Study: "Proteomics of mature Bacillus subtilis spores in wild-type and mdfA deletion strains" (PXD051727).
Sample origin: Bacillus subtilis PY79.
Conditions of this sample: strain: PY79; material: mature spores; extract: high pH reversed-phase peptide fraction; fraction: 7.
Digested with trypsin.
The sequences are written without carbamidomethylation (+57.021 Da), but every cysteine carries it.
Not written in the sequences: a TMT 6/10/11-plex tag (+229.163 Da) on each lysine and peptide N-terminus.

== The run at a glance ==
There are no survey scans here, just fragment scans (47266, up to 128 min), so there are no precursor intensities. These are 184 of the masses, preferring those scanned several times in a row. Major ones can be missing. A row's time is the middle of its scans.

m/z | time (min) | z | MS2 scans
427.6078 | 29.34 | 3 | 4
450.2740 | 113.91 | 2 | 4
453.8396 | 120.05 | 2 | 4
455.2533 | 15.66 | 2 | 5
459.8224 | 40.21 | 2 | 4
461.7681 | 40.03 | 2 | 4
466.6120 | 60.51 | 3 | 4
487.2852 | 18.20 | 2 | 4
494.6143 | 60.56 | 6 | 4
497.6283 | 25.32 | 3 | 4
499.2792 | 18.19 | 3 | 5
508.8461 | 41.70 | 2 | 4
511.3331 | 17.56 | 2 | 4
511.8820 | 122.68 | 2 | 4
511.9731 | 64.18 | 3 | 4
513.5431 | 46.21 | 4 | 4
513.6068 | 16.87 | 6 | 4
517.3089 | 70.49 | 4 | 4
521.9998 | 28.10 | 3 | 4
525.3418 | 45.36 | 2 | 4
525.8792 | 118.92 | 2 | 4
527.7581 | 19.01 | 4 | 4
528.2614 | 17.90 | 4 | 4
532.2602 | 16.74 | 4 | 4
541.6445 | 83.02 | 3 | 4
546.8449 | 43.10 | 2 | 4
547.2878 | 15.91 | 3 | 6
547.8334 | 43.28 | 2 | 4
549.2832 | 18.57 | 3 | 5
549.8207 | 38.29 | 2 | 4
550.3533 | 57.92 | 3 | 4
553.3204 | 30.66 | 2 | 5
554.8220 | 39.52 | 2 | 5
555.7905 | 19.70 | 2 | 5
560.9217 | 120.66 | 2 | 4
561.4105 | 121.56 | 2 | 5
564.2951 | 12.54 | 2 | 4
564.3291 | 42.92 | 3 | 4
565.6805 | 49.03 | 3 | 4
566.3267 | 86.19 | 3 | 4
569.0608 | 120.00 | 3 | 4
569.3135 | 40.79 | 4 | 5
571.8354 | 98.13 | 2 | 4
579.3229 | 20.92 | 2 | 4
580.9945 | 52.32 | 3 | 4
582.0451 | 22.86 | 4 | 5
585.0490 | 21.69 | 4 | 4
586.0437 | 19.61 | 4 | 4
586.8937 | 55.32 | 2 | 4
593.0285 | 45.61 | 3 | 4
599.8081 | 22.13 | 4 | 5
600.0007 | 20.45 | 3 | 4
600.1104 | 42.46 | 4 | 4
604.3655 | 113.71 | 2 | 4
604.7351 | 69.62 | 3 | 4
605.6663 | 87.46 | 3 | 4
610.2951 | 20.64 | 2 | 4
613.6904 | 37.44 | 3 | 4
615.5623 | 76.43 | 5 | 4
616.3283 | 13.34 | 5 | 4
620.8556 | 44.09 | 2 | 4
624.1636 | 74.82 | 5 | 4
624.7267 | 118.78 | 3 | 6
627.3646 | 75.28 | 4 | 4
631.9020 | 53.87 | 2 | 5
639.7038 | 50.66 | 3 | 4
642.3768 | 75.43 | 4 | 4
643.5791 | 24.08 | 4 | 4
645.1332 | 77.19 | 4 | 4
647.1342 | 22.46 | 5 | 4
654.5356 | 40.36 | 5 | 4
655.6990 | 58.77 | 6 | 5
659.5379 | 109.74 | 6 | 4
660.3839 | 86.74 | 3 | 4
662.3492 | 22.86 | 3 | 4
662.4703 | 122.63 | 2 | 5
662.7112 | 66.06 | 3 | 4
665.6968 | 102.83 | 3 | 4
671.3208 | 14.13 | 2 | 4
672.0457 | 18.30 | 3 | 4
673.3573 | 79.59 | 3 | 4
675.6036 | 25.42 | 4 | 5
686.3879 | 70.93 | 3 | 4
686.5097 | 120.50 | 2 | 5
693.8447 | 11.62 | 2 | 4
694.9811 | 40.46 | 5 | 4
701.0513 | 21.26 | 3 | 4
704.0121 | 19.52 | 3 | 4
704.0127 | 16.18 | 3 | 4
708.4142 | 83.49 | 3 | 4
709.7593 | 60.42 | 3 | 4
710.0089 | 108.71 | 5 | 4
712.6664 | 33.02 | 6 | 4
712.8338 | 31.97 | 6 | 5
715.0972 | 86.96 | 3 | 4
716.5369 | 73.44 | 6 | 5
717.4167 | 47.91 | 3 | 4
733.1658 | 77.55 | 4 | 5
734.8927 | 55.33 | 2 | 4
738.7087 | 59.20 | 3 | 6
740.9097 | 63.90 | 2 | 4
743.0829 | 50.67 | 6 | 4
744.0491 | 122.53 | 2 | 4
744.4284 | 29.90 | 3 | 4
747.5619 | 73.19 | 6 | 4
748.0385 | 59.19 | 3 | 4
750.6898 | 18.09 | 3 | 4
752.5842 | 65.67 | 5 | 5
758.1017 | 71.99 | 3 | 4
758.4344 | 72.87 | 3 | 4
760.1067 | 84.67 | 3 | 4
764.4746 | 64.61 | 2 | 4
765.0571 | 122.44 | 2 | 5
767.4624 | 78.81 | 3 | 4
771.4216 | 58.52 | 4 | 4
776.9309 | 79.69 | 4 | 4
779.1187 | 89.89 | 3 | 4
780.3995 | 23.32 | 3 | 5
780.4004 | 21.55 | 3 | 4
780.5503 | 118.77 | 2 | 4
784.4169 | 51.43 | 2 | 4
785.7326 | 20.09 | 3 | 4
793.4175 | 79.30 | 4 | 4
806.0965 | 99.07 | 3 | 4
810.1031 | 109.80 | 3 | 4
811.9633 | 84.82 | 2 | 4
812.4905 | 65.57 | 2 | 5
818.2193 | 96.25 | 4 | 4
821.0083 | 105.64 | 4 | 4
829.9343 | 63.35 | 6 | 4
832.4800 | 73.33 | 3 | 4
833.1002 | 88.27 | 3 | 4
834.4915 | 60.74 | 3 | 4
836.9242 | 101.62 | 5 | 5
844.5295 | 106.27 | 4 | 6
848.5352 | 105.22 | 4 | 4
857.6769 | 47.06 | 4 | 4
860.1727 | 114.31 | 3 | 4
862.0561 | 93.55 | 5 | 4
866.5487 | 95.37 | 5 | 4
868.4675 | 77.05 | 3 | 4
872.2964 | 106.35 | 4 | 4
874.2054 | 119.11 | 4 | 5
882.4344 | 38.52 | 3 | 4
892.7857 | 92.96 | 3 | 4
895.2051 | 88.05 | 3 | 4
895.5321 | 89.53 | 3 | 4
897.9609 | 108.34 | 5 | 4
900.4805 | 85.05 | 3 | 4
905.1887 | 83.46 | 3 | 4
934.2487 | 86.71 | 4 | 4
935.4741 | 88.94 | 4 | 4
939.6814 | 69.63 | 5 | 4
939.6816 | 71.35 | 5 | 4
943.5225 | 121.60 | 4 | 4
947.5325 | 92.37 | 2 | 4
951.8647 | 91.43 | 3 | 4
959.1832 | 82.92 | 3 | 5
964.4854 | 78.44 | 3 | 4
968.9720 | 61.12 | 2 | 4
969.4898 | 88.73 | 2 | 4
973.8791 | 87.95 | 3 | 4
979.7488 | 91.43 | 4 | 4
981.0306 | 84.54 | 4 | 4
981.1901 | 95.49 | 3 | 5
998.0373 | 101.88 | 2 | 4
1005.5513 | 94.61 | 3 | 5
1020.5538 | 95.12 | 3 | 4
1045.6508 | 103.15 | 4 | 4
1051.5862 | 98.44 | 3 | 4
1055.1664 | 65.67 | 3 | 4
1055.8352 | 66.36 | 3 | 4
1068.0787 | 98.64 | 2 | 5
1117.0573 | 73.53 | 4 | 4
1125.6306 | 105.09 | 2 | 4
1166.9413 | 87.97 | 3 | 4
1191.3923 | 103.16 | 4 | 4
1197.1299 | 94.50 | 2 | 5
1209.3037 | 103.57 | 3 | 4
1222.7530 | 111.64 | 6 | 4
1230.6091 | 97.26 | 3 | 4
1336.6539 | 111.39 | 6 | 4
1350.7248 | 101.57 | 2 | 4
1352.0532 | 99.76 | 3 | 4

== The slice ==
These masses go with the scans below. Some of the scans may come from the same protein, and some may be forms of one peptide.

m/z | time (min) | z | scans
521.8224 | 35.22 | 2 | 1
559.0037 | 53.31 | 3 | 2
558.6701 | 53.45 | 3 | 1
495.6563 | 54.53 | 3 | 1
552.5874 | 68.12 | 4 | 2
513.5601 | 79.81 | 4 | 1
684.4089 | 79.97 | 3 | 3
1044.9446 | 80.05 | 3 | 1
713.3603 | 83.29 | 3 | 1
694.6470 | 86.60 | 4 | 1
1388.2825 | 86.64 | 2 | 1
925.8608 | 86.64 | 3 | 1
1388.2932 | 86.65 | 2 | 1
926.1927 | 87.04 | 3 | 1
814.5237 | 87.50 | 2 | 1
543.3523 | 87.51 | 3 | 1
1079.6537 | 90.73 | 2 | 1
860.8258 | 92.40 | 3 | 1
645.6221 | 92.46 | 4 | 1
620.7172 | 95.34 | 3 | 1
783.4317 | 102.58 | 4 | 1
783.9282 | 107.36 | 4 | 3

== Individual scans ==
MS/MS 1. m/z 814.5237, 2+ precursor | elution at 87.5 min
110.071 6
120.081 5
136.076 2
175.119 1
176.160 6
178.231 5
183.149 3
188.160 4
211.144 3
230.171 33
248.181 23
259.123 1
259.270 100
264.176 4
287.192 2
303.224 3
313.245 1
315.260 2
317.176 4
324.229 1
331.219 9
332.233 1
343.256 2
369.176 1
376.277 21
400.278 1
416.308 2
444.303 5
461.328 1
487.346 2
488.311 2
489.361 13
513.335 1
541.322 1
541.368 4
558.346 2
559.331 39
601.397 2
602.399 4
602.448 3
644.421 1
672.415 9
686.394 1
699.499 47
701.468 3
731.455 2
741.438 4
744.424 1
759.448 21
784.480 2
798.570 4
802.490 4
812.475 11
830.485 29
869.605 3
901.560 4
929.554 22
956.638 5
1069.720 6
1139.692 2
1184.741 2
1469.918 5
First choice: TLDISAVPILK
Estimated confidence: 99%
Marked peaks: internal PI-CO at 183.149, internal PI at 211.144, cleaved tag at 230.171, a(1) at 303.224, internal PIL at 324.229, b(1) at 331.219, y(1) at 376.277, a(2) at 416.308, b(2) at 444.303, y(2) at 489.361, b(3)-H2O at 541.322, b(3) at 559.331, y(3) at 602.448, a(4) at 644.421, b(4) at 672.415, y(4) at 699.499, a(5) at 731.455, b(5)-H2O at 741.438, b(5) at 759.448, y(5) at 798.570, a(6) at 802.490, b(6)-H2O at 812.475, b(6) at 830.485, y(6) at 869.605, a(7) at 901.560, b(7) at 929.554, y(7) at 956.638, y(8) at 1069.720, b(9) at 1139.692, y(9) at 1184.741

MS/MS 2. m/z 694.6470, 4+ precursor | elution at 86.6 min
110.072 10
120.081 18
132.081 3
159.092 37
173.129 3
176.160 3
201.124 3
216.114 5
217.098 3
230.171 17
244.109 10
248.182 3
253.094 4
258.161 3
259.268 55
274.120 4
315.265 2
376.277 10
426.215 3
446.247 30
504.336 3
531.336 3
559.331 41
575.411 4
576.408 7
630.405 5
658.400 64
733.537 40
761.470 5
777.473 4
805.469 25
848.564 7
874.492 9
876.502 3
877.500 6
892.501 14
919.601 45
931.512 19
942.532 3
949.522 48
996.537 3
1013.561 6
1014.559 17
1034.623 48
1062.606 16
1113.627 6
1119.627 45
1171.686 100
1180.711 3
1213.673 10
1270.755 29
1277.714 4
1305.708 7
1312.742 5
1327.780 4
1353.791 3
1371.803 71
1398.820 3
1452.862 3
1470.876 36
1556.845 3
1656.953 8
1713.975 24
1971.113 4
First choice: TDIVFSGLGWVTVHDADKK
Estimated confidence: 99%
Marked peaks: H immonium at 110.072, F immonium at 120.081, W immonium at 159.092, internal VT-CO at 173.129, internal VT at 201.124, internal GW-CO at 216.114, cleaved tag at 230.171, internal GW at 244.109, internal HD at 253.094, y(1) at 376.277, b(2) at 446.247, a(3) at 531.336, b(3) at 559.331, a(4) at 630.405, b(4) at 658.400, y(2) at 733.537, a(5) at 777.473, b(5) at 805.469, y(3) at 848.564, b(6)-H2O at 874.492, b(6) at 892.501, y(4) at 919.601, b(7)-H2O at 931.512, b(7) at 949.522, y(5) at 1034.623, b(8) at 1062.606, b(9) at 1119.627, y(6) at 1171.686, y(7) at 1270.755, a(10) at 1277.714, b(10) at 1305.708, y(8)-H2O at 1353.791, y(8) at 1371.803, y(9)-H2O at 1452.862, y(9) at 1470.876, y(10) at 1656.953, y(11) at 1713.975, y(14) at 1971.113

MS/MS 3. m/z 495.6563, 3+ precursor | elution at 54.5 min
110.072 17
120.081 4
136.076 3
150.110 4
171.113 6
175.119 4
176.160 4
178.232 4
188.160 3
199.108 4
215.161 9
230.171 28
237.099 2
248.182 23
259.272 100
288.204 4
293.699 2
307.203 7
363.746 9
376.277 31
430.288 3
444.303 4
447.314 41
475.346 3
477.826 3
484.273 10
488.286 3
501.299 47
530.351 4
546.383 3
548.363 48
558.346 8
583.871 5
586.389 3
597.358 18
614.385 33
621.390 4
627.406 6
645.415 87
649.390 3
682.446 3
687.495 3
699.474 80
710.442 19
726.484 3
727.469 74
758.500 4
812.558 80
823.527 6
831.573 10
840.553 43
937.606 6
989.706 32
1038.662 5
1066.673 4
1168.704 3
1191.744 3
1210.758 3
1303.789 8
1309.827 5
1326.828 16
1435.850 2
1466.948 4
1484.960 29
First choice: RDLLLPTAK
Estimated confidence: 99%
Marked peaks: internal PT-CO at 171.113, internal PT at 199.108, cleaved tag at 230.171, y(1) at 376.277, y(2)-NH3 at 430.288, y(2) at 447.314, b(2)-NH3 at 484.273, b(2) at 501.299, y(3)-H2O at 530.351, y(3) at 548.363, a(3) at 586.389, b(3)-NH3 at 597.358, b(3) at 614.385, y(4)-H2O at 627.406, y(4) at 645.415, a(4) at 699.474, b(4)-NH3 at 710.442, b(4) at 727.469, y(5) at 758.500, a(5) at 812.558, b(5)-NH3 at 823.527, b(5) at 840.553, b(6) at 937.606, b(7) at 1038.662, p at 1484.960

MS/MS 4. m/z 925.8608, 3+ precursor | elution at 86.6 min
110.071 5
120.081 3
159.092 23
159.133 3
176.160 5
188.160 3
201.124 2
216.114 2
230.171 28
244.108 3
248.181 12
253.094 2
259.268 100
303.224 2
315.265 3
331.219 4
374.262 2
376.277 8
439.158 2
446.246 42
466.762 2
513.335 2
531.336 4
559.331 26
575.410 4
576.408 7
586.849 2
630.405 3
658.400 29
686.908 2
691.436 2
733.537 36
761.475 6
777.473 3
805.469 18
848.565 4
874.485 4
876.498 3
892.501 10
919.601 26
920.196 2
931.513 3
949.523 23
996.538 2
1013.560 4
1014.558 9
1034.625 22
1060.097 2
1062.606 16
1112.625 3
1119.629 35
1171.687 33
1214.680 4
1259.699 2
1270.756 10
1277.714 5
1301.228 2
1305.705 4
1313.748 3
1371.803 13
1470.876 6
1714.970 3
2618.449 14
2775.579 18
The same neutral mass as scan 2, at another charge and at about the same time. The peaks in common include that scan's y(2), y(3), y(4), y(5), y(6), y(7), y(8) and y(9).
First choice: TDIVFSGLGWVTVHDADKK
Estimated confidence: 99%
Marked peaks: H immonium at 110.071, F immonium at 120.081, W immonium at 159.092, internal VT at 201.124, internal GW-CO at 216.114, cleaved tag at 230.171, internal GW at 244.108, internal HD at 253.094, a(1) at 303.224, b(1) at 331.219, y(1) at 376.277, internal HDAD at 439.158, b(2) at 446.246, a(3) at 531.336, b(3) at 559.331, a(4) at 630.405, b(4) at 658.400, y(2) at 733.537, a(5) at 777.473, b(5) at 805.469, y(3) at 848.565, b(6)-H2O at 874.485, b(6) at 892.501, y(4) at 919.601, p-NH3^3 at 920.196, b(7)-H2O at 931.513, b(7) at 949.523, y(5) at 1034.625, b(8) at 1062.606, b(9) at 1119.629, y(6) at 1171.687, y(18)-NH3^2 at 1214.680, y(7) at 1270.756, a(10) at 1277.714, b(10) at 1305.705, y(8) at 1371.803, y(9) at 1470.876, p at 2775.579

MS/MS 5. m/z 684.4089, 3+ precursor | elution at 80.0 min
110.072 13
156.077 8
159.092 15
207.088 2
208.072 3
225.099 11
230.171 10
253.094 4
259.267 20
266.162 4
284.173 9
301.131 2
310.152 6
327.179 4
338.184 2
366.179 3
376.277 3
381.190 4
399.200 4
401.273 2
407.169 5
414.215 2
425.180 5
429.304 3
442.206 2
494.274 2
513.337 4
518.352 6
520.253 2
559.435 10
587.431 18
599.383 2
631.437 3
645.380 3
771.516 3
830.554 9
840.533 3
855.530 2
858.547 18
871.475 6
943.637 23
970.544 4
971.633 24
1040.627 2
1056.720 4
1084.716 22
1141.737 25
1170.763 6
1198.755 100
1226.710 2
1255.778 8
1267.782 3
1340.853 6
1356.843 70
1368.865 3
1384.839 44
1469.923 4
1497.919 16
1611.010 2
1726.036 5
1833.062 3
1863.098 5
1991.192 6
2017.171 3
First choice: LAGSSPEVLISHIAAK
Estimated confidence: 90%
Marked peaks: H immonium at 110.072, cleaved tag at 230.171, y(1) at 376.277, y(2)-H2O at 429.304, y(3) at 518.352, y(4) at 631.437, b(5) at 645.380, y(6) at 855.530, b(7) at 871.475, b(8) at 970.544

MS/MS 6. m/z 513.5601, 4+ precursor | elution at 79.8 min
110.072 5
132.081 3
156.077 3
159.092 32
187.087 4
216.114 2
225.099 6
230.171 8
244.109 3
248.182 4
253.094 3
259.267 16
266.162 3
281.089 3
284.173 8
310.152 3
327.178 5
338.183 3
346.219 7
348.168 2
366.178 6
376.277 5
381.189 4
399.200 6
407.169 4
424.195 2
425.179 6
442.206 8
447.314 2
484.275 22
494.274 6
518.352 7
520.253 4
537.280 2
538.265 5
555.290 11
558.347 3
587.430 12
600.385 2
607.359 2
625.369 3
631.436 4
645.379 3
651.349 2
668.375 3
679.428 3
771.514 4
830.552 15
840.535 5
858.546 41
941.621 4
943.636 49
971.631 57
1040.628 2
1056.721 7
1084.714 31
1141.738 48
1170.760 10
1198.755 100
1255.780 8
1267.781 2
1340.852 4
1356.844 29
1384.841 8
The same neutral mass as scan 5, at another charge and at about the same time. Shared peaks include that scan's b(5), y(1), y(3) and y(4).
First choice: LAGSSPEVLISHIAAK
Estimated confidence: 90%
Marked peaks: H immonium at 110.072, cleaved tag at 230.171, y(1) at 376.277, y(2) at 447.314, y(3) at 518.352, b(4) at 558.347, y(4) at 631.436, b(5) at 645.379

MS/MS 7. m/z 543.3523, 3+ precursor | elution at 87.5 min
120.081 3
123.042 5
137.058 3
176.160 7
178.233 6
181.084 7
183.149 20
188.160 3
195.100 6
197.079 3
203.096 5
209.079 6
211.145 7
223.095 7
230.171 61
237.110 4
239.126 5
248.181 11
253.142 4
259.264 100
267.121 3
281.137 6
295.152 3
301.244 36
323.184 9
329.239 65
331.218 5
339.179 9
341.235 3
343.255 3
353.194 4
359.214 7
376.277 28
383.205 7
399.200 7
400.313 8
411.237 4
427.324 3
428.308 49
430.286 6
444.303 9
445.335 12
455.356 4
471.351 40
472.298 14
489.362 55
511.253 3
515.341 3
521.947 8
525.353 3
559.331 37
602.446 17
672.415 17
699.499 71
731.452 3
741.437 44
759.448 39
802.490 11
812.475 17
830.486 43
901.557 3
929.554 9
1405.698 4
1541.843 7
The same neutral mass as scan 1, at another charge and at about the same time. Shared peaks include that scan's b(4), b(5), b(6), b(7), y(1), y(2), y(3) and y(4).
First choice: TLDISAVPILK
Estimated confidence: 99%
Marked peaks: cleaved tag at 230.171, b(1) at 331.218, y(1) at 376.277, b(2) at 444.303, y(2)-H2O at 471.351, y(2) at 489.362, b(3) at 559.331, y(3) at 602.446, b(4) at 672.415, y(4) at 699.499, a(5) at 731.452, b(5)-H2O at 741.437, b(5) at 759.448, a(6) at 802.490, b(6)-H2O at 812.475, b(6) at 830.486, a(7) at 901.557, b(7) at 929.554

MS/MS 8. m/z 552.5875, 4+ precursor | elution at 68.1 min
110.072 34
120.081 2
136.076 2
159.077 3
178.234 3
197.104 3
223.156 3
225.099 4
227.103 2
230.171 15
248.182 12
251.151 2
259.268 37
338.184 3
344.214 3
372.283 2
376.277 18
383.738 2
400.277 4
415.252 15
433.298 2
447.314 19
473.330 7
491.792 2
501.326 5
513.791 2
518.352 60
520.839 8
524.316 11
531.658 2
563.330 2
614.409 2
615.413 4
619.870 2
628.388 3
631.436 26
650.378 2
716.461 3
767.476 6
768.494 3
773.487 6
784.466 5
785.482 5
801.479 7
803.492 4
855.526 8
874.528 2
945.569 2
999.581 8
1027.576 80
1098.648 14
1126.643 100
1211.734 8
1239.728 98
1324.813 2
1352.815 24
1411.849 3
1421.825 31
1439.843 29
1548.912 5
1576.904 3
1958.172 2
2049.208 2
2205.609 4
Against scan 6, the neutral mass is about 156.11 Da heavier. Recurring here: scan 6's y(1), y(2), y(3) and y(4). Shifted by that mass: scan 6's b(5) to 801.479 (b(6) here).
First choice: RLAGSSPEVLISHIAAK
Estimated confidence: 99%
Marked peaks: H immonium at 110.072, internal SH-CO at 197.104, internal HI-CO at 223.156, internal SH at 225.099, internal PE at 227.103, cleaved tag at 230.171, internal HI at 251.151, internal ISH at 338.184, y(1) at 376.277, y(2) at 447.314, y(3)-NH3 at 501.326, y(3) at 518.352, y(4)-NH3 at 614.409, y(4) at 631.436, y(5) at 768.494, a(6) at 773.487, b(6) at 801.479, y(6) at 855.526, a(8) at 999.581, b(8) at 1027.576, a(9) at 1098.648, b(9) at 1126.643, a(10) at 1211.734, b(10) at 1239.728, a(11) at 1324.813, b(11) at 1352.815, a(12) at 1411.849, b(12)-H2O at 1421.825, b(12) at 1439.843, a(13) at 1548.912, b(13) at 1576.904

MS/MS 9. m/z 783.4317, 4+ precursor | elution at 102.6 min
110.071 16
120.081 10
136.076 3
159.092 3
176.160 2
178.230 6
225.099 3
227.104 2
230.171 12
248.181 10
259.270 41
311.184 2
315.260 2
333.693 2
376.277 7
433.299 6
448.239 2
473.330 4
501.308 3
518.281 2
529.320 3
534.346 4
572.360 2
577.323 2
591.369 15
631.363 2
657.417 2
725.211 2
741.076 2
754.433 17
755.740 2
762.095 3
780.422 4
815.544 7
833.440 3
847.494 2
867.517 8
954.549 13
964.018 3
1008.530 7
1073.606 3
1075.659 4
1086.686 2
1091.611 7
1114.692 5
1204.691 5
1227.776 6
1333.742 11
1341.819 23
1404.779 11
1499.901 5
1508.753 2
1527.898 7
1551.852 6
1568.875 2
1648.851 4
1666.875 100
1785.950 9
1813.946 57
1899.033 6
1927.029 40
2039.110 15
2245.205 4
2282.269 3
First choice: NSSLSKEEAFDFLIHSLYGTGK
Estimated confidence: 99%
Marked peaks: H immonium at 110.071, F immonium at 120.081, Y immonium at 136.076, internal HS at 225.099, cleaved tag at 230.171, y(1) at 376.277, y(2) at 433.299, b(3) at 518.281, y(3) at 534.346, y(4) at 591.369, b(4) at 631.363, y(5) at 754.433, y(6) at 867.517, y(7) at 954.549, b(13)^2 at 964.018, y(8)-H2O at 1073.606, b(6) at 1075.659, y(8) at 1091.611, b(7) at 1204.691, b(8) at 1333.742, b(9) at 1404.779, b(10) at 1551.852, b(11)-H2O at 1648.851, b(11) at 1666.875, a(12) at 1785.950, b(12) at 1813.946, a(13) at 1899.033, b(13) at 1927.029

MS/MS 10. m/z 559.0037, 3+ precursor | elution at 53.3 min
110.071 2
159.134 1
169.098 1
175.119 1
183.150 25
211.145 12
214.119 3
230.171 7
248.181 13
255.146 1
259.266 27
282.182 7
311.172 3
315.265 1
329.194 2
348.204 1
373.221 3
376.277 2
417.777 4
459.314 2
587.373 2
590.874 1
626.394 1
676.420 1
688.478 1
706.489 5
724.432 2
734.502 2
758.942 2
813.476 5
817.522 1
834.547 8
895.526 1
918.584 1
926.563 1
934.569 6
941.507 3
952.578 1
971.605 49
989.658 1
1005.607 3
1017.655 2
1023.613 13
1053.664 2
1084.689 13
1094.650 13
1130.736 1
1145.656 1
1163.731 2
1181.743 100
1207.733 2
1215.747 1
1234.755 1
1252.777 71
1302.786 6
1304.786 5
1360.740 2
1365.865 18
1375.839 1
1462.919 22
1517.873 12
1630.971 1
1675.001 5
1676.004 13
First choice: FKPSVLGDTPR
Estimated confidence: 90%
Marked peaks: y(1) at 175.119, cleaved tag at 230.171, y(2)-NH3 at 255.146, y(3) at 373.221, b(2) at 734.502, b(4) at 918.584, y(9) at 941.507, a(5) at 989.658, b(5) at 1017.655, b(6) at 1130.736, b(8) at 1302.786, p at 1675.001

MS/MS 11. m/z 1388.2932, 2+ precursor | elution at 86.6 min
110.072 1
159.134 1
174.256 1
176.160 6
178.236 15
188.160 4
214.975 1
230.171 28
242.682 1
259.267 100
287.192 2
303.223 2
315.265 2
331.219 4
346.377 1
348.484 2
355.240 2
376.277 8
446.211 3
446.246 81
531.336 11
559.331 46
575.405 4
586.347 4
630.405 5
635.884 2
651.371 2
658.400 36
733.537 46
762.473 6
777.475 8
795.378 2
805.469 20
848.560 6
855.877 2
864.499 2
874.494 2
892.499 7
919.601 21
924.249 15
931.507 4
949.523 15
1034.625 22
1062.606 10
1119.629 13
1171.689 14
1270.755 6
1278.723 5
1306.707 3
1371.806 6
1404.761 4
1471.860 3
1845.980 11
Same neutral mass as scan 4, at another charge and at about the same time. Recurring here: scan 4's y(1), y(2), y(3), y(4), y(5), y(6), y(7) and y(8).
First choice: TDIVFSGLGWVTVHDADKK
Estimated confidence: 90%
Marked peaks: H immonium at 110.072, cleaved tag at 230.171, a(1) at 303.223, b(1) at 331.219, y(1) at 376.277, b(2) at 446.246, a(3) at 531.336, b(3) at 559.331, a(4) at 630.405, b(4) at 658.400, y(2) at 733.537, a(5) at 777.475, b(5) at 805.469, y(3) at 848.560, b(6)-H2O at 874.494, b(6) at 892.499, y(4) at 919.601, b(7)-H2O at 931.507, b(7) at 949.523, y(5) at 1034.625, b(8) at 1062.606, b(9) at 1119.629, y(6) at 1171.689, y(7) at 1270.755, y(8) at 1371.806

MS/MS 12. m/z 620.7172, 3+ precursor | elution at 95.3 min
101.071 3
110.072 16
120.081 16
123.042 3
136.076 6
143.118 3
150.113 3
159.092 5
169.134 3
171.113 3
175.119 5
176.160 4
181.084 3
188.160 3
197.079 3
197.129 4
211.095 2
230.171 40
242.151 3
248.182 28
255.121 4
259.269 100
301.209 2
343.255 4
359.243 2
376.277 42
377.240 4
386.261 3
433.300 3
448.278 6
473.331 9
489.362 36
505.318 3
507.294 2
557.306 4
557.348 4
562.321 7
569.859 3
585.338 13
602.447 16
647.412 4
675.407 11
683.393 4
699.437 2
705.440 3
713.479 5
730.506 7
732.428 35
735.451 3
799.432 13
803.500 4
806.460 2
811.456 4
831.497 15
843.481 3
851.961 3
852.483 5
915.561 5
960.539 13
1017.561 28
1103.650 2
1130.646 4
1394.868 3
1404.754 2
First choice: FQGLGVEGLQILK
Estimated confidence: 99%
Marked peaks: Q immonium at 101.071, F immonium at 120.081, internal GL-CO at 143.118, internal GL at 171.113, cleaved tag at 230.171, internal LQ at 242.151, y(1) at 376.277, b(1) at 377.240, y(2) at 489.362, b(3) at 562.321, y(3) at 602.447, a(4) at 647.412, b(4) at 675.407, y(4)-NH3 at 713.479, y(4) at 730.506, b(5) at 732.428, a(6) at 803.500, b(6) at 831.497, b(7) at 960.539, b(8) at 1017.561, b(9) at 1130.646

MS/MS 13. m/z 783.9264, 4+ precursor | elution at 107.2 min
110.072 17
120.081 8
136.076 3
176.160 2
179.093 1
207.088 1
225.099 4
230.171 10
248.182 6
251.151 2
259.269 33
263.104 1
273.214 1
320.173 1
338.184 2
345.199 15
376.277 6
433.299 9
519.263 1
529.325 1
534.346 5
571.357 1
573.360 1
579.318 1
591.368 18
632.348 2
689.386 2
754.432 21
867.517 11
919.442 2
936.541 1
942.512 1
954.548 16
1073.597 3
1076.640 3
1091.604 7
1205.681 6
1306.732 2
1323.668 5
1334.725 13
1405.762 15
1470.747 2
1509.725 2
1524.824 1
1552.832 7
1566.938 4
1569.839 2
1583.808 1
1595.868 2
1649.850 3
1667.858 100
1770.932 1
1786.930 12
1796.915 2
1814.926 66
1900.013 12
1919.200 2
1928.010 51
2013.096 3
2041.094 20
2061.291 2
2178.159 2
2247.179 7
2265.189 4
First choice: N(deam)SSLSKEEAFDFLIHSLYGTGK isolated at M+1
Estimated confidence: 90%
Marked peaks: H immonium at 110.072, F immonium at 120.081, Y immonium at 136.076, internal HS-H2O at 207.088, internal HS at 225.099, cleaved tag at 230.171, internal IH at 251.151, internal FD at 263.104, internal IHS-H2O at 320.173, internal IHS at 338.184, b(1) at 345.199, y(1) at 376.277, y(2) at 433.299, b(3) at 519.263, y(3) at 534.346, y(4)-H2O at 573.360, y(4) at 591.368, b(4) at 632.348, y(5) at 754.432, y(6) at 867.517, y(7)-H2O at 936.541, y(7) at 954.548, y(8)-H2O at 1073.597, b(6) at 1076.640, y(8) at 1091.604, b(7) at 1205.681, a(8) at 1306.732, b(8) at 1334.725, b(9) at 1405.762, b(10) at 1552.832, b(11)-H2O at 1649.850, b(11) at 1667.858, a(12) at 1786.930, b(12)-H2O at 1796.915, b(12) at 1814.926, a(13) at 1900.013, b(13) at 1928.010, a(14) at 2013.096, b(14) at 2041.094, b(15) at 2178.159, b(16)-H2O at 2247.179, b(16) at 2265.189

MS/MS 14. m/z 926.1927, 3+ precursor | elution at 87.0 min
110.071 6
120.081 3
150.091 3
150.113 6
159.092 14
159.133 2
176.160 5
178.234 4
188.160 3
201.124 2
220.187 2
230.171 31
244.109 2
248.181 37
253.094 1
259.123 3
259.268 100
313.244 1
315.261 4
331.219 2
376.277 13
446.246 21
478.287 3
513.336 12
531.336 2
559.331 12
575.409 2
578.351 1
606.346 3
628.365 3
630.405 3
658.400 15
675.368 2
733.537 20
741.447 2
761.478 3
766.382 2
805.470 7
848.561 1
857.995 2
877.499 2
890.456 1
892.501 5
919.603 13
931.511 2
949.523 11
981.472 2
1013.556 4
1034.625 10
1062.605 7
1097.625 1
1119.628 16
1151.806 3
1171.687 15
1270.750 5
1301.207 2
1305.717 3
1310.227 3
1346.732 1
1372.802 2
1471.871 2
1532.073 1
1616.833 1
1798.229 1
First choice: TDIVFSGLGWVTVHDADKK isolated at M+1
Estimated confidence: 99%
Marked peaks: H immonium at 110.071, F immonium at 120.081, W immonium at 159.092, internal VT at 201.124, cleaved tag at 230.171, internal GW at 244.109, internal HD at 253.094, b(1) at 331.219, y(1) at 376.277, b(2) at 446.246, a(3) at 531.336, b(3) at 559.331, a(4) at 630.405, b(4) at 658.400, y(2) at 733.537, b(5) at 805.470, y(3) at 848.561, b(6) at 892.501, y(4) at 919.603, b(7)-H2O at 931.511, b(7) at 949.523, y(5) at 1034.625, b(8) at 1062.605, b(9) at 1119.628, y(6) at 1171.687, y(7) at 1270.750, b(10) at 1305.717

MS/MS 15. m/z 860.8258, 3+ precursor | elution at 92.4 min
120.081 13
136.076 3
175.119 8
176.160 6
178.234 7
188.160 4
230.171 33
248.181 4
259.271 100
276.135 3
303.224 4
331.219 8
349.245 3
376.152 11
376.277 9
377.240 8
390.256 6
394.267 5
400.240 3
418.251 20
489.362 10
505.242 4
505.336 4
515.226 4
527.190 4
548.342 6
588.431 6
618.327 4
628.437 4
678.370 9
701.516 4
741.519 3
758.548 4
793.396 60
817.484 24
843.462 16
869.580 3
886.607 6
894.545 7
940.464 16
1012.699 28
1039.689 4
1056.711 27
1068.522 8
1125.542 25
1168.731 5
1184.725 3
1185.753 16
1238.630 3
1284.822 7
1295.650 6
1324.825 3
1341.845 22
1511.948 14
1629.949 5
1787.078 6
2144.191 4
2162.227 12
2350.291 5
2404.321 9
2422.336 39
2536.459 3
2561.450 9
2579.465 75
First choice: TSPYDFQGLGVEGLQILKR isolated at M+1
Estimated confidence: 99%
Marked peaks: F immonium at 120.081, Y immonium at 136.076, y(1) at 175.119, cleaved tag at 230.171, internal FQ at 276.135, a(1) at 303.224, b(1) at 331.219, internal PYD at 376.152, a(2) at 390.256, b(2)-H2O at 400.240, b(2) at 418.251, y(3)-NH3 at 628.437, b(4) at 678.370, y(4)-NH3 at 741.519, y(4) at 758.548, b(5) at 793.396, y(5)-NH3 at 869.580, y(5) at 886.607, b(6) at 940.464, y(7)-NH3 at 1039.689, y(7) at 1056.711, b(7) at 1068.522, b(8) at 1125.542, y(8)-NH3 at 1168.731, y(8) at 1185.753, b(9) at 1238.630, y(9) at 1284.822, b(10) at 1295.650, y(10)-NH3 at 1324.825, y(10) at 1341.845, y(12) at 1511.948, y(14) at 1787.078, y(17) at 2162.227, p at 2579.465

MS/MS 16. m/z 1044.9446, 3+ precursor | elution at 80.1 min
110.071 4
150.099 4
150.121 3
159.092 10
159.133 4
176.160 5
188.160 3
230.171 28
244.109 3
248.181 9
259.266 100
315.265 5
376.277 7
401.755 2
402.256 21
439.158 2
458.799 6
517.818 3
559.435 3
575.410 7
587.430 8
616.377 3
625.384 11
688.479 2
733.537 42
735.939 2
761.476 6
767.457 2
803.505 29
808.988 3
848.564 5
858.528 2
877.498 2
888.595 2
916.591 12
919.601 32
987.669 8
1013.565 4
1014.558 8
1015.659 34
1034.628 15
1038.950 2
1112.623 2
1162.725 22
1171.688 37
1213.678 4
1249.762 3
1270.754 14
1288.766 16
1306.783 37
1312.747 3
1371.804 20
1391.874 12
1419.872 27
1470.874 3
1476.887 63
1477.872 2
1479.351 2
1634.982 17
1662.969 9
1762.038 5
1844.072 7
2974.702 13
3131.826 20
Compared with scan 11, this peptide measures about 357.24 Da heavier. The peaks in common include that scan's y(1), y(2), y(3), y(4), y(5), y(6), y(7) and y(8). Shifted by that mass: that scan's b(2) to 803.505 (b(3) here), b(3) to 916.591 (b(4) here), b(4) to 1015.659 (b(5) here), b(5) to 1162.725 (b(6) here), b(6) to 1249.762 (b(7) here).
First choice: KTDIVFSGLGWVTVHDADKK
Estimated confidence: 99%
Marked peaks: H immonium at 110.071, W immonium at 159.092, cleaved tag at 230.171, internal GW at 244.109, y(1) at 376.277, b(3)^2 at 402.256, internal HDAD at 439.158, b(4)^2 at 458.799, y(5)^2 at 517.818, a(1) at 559.435, b(1) at 587.430, b(7)-H2O^2 at 616.377, b(7)^2 at 625.384, b(2) at 688.479, y(2) at 733.537, y(9)^2 at 735.939, b(3) at 803.505, y(3) at 848.564, a(4) at 888.595, b(4) at 916.591, y(4) at 919.601, a(5) at 987.669, b(5) at 1015.659, y(5) at 1034.628, p-H2O^3 at 1038.950, b(6) at 1162.725, y(6) at 1171.688, b(7) at 1249.762, y(7) at 1270.754, b(8)-H2O at 1288.766, b(8) at 1306.783, y(8) at 1371.804, a(9) at 1391.874, b(9) at 1419.872, y(9) at 1470.874, b(10) at 1476.887, a(11) at 1634.982, b(11) at 1662.969, b(12) at 1762.038

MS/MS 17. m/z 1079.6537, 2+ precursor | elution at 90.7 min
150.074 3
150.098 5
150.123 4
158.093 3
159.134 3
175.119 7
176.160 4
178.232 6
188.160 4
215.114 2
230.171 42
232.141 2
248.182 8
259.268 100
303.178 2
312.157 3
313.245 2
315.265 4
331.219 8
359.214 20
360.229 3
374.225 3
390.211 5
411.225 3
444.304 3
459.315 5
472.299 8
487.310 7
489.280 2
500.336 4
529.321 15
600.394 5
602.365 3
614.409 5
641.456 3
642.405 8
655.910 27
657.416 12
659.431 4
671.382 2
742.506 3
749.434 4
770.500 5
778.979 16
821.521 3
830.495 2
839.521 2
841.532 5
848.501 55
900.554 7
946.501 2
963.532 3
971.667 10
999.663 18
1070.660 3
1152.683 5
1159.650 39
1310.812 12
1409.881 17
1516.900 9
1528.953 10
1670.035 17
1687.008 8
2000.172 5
First choice: ELGLKPVDVFLVSAGR
Estimated confidence: 99%
Marked peaks: y(1)-NH3 at 158.093, y(1) at 175.119, y(2)-NH3 at 215.114, cleaved tag at 230.171, y(2) at 232.141, y(3) at 303.178, internal PVD at 312.157, a(1) at 331.219, b(1) at 359.214, internal VFL at 360.229, y(4) at 390.211, internal PVDV at 411.225, a(2) at 444.304, b(2) at 472.299, y(5) at 489.280, b(3) at 529.321, y(6) at 602.365, a(4) at 614.409, internal LGLK at 641.456, b(4) at 642.405, b(8)^2 at 655.910, internal PVDVFL at 671.382, y(7) at 749.434, b(10)^2 at 778.979, y(8)-H2O at 830.495, y(8) at 848.501, y(15)^2 at 900.554, y(9)-NH3 at 946.501, y(9) at 963.532, a(5) at 971.667, b(5) at 999.663, p-H2O^2 at 1070.660, y(11) at 1159.650, b(8) at 1310.812, b(9) at 1409.881, y(12) at 1516.900, b(11) at 1670.035, y(14) at 1687.008

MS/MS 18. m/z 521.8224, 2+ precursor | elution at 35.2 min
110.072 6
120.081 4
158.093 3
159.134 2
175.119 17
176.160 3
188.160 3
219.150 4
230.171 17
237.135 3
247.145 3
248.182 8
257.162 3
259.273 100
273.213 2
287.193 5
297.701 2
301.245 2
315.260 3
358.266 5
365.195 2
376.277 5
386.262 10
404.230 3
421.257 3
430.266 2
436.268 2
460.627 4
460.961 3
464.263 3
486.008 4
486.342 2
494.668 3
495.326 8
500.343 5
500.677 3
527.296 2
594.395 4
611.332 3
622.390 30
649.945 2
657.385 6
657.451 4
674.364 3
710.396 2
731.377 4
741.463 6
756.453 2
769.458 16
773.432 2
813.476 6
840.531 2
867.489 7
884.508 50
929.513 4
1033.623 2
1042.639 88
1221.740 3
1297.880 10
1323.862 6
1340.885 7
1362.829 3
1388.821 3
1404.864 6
First choice: GVHVFVR
Estimated confidence: 98%
Marked peaks: H immonium at 110.072, F immonium at 120.081, y(1)-NH3 at 158.093, y(1) at 175.119, cleaved tag at 230.171, y(2)-NH3 at 257.162, b(1) at 287.193, a(2) at 358.266, b(2) at 386.262, y(3)-NH3 at 404.230, y(3) at 421.257, a(3) at 495.326, a(4) at 594.395, b(4) at 622.390, y(5) at 657.385, a(5) at 741.463, y(6) at 756.453, b(5) at 769.458, p at 1042.639

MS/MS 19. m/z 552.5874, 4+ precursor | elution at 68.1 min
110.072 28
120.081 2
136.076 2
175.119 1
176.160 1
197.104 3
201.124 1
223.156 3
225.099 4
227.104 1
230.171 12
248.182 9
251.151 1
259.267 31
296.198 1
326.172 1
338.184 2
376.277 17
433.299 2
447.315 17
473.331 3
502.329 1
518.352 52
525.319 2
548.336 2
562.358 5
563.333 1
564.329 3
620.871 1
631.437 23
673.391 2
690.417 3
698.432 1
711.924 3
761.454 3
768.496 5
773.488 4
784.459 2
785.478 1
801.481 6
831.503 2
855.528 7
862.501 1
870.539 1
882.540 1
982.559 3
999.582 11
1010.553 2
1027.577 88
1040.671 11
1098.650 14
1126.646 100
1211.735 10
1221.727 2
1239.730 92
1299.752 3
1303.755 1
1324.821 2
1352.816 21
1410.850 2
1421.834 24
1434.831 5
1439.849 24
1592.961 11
Same precursor as scan 8 and at about the same time. Shared peaks include that scan's b(11), b(12), y(1), y(2), y(3), y(4), y(5) and y(6).
First choice: RLAGSSPEVLISHIAAK
Estimated confidence: 99%
Marked peaks: H immonium at 110.072, internal SH-CO at 197.104, internal IS at 201.124, internal HI-CO at 223.156, internal SH at 225.099, internal PE at 227.104, cleaved tag at 230.171, internal HI at 251.151, internal PEV at 326.172, internal ISH at 338.184, y(1) at 376.277, y(2) at 447.315, y(3) at 518.352, p-NH3^4 at 548.336, y(4) at 631.437, y(5) at 768.496, a(6) at 773.488, b(6)-NH3 at 784.459, b(6) at 801.481, y(6) at 855.528, a(8) at 999.582, b(8)-NH3 at 1010.553, b(8) at 1027.577, a(9) at 1098.650, b(9) at 1126.646, a(10) at 1211.735, b(10)-H2O at 1221.727, b(10) at 1239.730, a(11) at 1324.821, b(11) at 1352.816, b(12)-H2O at 1421.834, b(12) at 1439.849

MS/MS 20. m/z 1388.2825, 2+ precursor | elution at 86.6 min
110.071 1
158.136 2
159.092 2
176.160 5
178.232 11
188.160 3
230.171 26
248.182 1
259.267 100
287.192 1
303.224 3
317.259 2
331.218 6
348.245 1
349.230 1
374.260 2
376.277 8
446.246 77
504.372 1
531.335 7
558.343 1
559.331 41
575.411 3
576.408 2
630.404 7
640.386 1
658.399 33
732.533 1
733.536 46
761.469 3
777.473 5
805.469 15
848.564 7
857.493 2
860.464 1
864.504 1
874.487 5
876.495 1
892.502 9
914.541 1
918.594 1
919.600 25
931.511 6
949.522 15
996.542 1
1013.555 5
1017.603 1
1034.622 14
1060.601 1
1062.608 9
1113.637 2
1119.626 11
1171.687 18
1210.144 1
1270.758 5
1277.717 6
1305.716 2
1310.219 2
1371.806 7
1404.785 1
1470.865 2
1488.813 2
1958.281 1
The same neutral mass as scan 2, at another charge and at about the same time. Recurring here: that scan's y(2), y(3), y(4), y(5), y(6), y(7), y(8) and y(9).
First choice: TDIVFSGLGWVTVHDADKK
Estimated confidence: 99%
Marked peaks: H immonium at 110.071, W immonium at 159.092, cleaved tag at 230.171, a(1) at 303.224, b(1) at 331.218, y(1) at 376.277, b(2) at 446.246, a(3) at 531.335, b(3) at 559.331, a(4) at 630.404, b(4)-H2O at 640.386, b(4) at 658.399, y(2) at 733.536, a(5) at 777.473, b(5) at 805.469, y(3) at 848.564, y(11)^2 at 857.493, a(6) at 864.504, b(6)-H2O at 874.487, b(6) at 892.502, y(4) at 919.600, b(7)-H2O at 931.511, b(7) at 949.522, y(5)-NH3 at 1017.603, y(5) at 1034.622, b(8) at 1062.608, b(9) at 1119.626, y(6) at 1171.687, y(7) at 1270.758, a(10) at 1277.717, b(10) at 1305.716, y(8) at 1371.806, b(11) at 1404.785, y(9) at 1470.865

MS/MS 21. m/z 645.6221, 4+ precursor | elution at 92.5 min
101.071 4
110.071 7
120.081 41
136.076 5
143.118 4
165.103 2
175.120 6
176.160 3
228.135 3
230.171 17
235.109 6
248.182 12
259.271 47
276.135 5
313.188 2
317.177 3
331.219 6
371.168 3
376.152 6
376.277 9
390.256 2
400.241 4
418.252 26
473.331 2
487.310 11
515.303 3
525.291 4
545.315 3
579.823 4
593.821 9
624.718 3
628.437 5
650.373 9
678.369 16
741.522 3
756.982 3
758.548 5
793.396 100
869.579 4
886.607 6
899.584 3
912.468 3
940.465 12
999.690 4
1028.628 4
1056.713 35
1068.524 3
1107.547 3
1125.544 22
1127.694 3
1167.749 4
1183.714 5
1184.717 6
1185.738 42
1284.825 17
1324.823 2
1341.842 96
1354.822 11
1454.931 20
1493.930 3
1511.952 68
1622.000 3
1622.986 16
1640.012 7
First choice: TSPYDFQGLGVEGLQILKR
Estimated confidence: 99%
Marked peaks: Q immonium at 101.071, F immonium at 120.081, Y immonium at 136.076, y(1) at 175.120, internal GLG at 228.135, cleaved tag at 230.171, internal FQ at 276.135, b(1) at 331.219, internal PYD at 376.152, a(2) at 390.256, b(2)-H2O at 400.241, b(2) at 418.252, a(3) at 487.310, b(3) at 515.303, y(3)-NH3 at 628.437, a(4) at 650.373, b(4) at 678.369, y(4)-NH3 at 741.522, y(4) at 758.548, b(5) at 793.396, y(5)-NH3 at 869.579, y(5) at 886.607, a(6) at 912.468, b(6) at 940.465, y(6) at 999.690, y(7) at 1056.713, b(7) at 1068.524, b(8) at 1125.544, y(8)-H2O at 1167.749, y(9) at 1284.825, y(10)-NH3 at 1324.823, y(10) at 1341.842, y(11) at 1454.931, y(12)-H2O at 1493.930, y(12) at 1511.952, y(13)-H2O at 1622.000, y(13)-NH3 at 1622.986, y(13) at 1640.012

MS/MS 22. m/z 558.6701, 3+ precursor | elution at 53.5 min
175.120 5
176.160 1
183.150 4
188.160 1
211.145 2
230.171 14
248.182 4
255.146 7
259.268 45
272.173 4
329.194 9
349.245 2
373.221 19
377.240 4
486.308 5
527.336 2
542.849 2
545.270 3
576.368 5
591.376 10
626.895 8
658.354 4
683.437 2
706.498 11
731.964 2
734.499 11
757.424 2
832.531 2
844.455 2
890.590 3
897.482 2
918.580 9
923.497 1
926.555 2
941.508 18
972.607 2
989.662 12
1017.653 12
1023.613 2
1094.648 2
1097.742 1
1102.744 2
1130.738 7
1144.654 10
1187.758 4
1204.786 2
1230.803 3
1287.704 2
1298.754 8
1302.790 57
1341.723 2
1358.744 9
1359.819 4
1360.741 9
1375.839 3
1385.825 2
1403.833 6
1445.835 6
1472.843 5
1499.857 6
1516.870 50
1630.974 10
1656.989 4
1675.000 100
First choice: FKPSVLGNTPR
Estimated confidence: 90%
Marked peaks: y(1) at 175.120, cleaved tag at 230.171, y(2)-NH3 at 255.146, y(2) at 272.173, a(1) at 349.245, y(3) at 373.221, b(1) at 377.240, a(2) at 706.498, b(2) at 734.499, a(4) at 890.590, b(4) at 918.580, y(9)-NH3 at 923.497, a(5) at 989.662, b(5) at 1017.653, a(6) at 1102.744, b(6) at 1130.738, b(7) at 1187.758, b(9)-NH3 at 1385.825

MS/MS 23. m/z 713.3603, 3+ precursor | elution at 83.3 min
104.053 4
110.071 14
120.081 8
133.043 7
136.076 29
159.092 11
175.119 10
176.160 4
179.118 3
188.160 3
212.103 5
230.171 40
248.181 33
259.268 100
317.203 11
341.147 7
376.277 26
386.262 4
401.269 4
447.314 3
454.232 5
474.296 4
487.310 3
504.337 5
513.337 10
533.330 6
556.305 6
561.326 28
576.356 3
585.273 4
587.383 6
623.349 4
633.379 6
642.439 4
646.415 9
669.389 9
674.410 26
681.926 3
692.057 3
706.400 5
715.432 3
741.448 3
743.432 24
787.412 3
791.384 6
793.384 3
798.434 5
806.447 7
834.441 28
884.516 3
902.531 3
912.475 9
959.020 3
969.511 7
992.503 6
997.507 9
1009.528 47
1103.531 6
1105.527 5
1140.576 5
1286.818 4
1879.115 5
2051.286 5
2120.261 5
First choice: SPFICYMPNELMIHR isolated at M+1
Estimated confidence: 99%
Marked peaks: M immonium at 104.053, H immonium at 110.071, F immonium at 120.081, C(cam) immonium at 133.043, Y immonium at 136.076, y(1) at 175.119, cleaved tag at 230.171, b(1) at 317.203, internal PNE at 341.147, a(2) at 386.262, internal PNEL at 454.232, a(3) at 533.330, y(4) at 556.305, b(3) at 561.326, internal PNELM at 585.273, a(4) at 646.415, y(5) at 669.389, b(4) at 674.410, y(6) at 798.434, a(5) at 806.447, b(5) at 834.441, y(7) at 912.475, a(6) at 969.511, y(8)-NH3 at 992.503, b(6) at 997.507, y(8) at 1009.528, y(9) at 1140.576

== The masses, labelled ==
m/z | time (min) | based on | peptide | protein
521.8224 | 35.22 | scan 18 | GVHVFVR | yqeH
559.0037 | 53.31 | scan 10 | FKPSVLGDTPR | ywcH
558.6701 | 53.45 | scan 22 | FKPSVLGNTPR | a variant or close relative of ywcH
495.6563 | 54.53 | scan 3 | RDLLLPTAK | aroA
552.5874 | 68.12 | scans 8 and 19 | RLAGSSPEVLISHIAAK | ywcH
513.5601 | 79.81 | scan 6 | LAGSSPEVLISHIAAK | ywcH
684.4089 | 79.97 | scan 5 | LAGSSPEVLISHIAAK | ywcH
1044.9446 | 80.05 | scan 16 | KTDIVFSGLGWVTVHDADKK | yqeH
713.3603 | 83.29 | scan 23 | SPFICYMPNELMIHR isolated at M+1 | yqeH
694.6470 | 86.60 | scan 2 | TDIVFSGLGWVTVHDADKK | yqeH
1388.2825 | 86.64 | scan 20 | TDIVFSGLGWVTVHDADKK | yqeH
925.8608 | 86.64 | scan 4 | TDIVFSGLGWVTVHDADKK | yqeH
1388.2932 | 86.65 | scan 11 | TDIVFSGLGWVTVHDADKK | yqeH
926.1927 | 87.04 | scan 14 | TDIVFSGLGWVTVHDADKK isolated at M+1 | yqeH
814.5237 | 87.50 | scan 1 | TLDISAVPILK | aroA
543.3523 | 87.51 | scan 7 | TLDISAVPILK | aroA
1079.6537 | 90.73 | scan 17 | ELGLKPVDVFLVSAGR | yqeH
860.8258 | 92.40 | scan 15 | TSPYDFQGLGVEGLQILKR isolated at M+1 | aroA
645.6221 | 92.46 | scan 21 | TSPYDFQGLGVEGLQILKR | aroA
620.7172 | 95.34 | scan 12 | FQGLGVEGLQILK | aroA
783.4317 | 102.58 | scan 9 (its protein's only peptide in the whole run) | NSSLSKEEAFDFLIHSLYGTGK | proG (rests on one peptide)
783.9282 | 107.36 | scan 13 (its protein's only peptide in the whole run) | N(deam)SSLSKEEAFDFLIHSLYGTGK isolated at M+1 | proG (rests on one peptide)

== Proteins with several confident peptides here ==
- Scans 1, 3, 7, 12, 15 and 21: 4 peptides of Protein AroA(G) (aroA, P39912). These scans cover residues 158-176, 273-283 and 301-309 of its 358 residues.
- Scans 2, 4, 11, 14, 16, 17, 18, 20 and 23: 5 peptides of Uncharacterized protein YqeH (yqeH, P54453). These scans cover residues 127-142, 272-286, 329-348 and 356-362 of its 366 residues.
- Scans 5, 6, 8, 10, 19 and 22: 4 peptides of Uncharacterized protein YwcH (ywcH, P39606) or of its close relatives.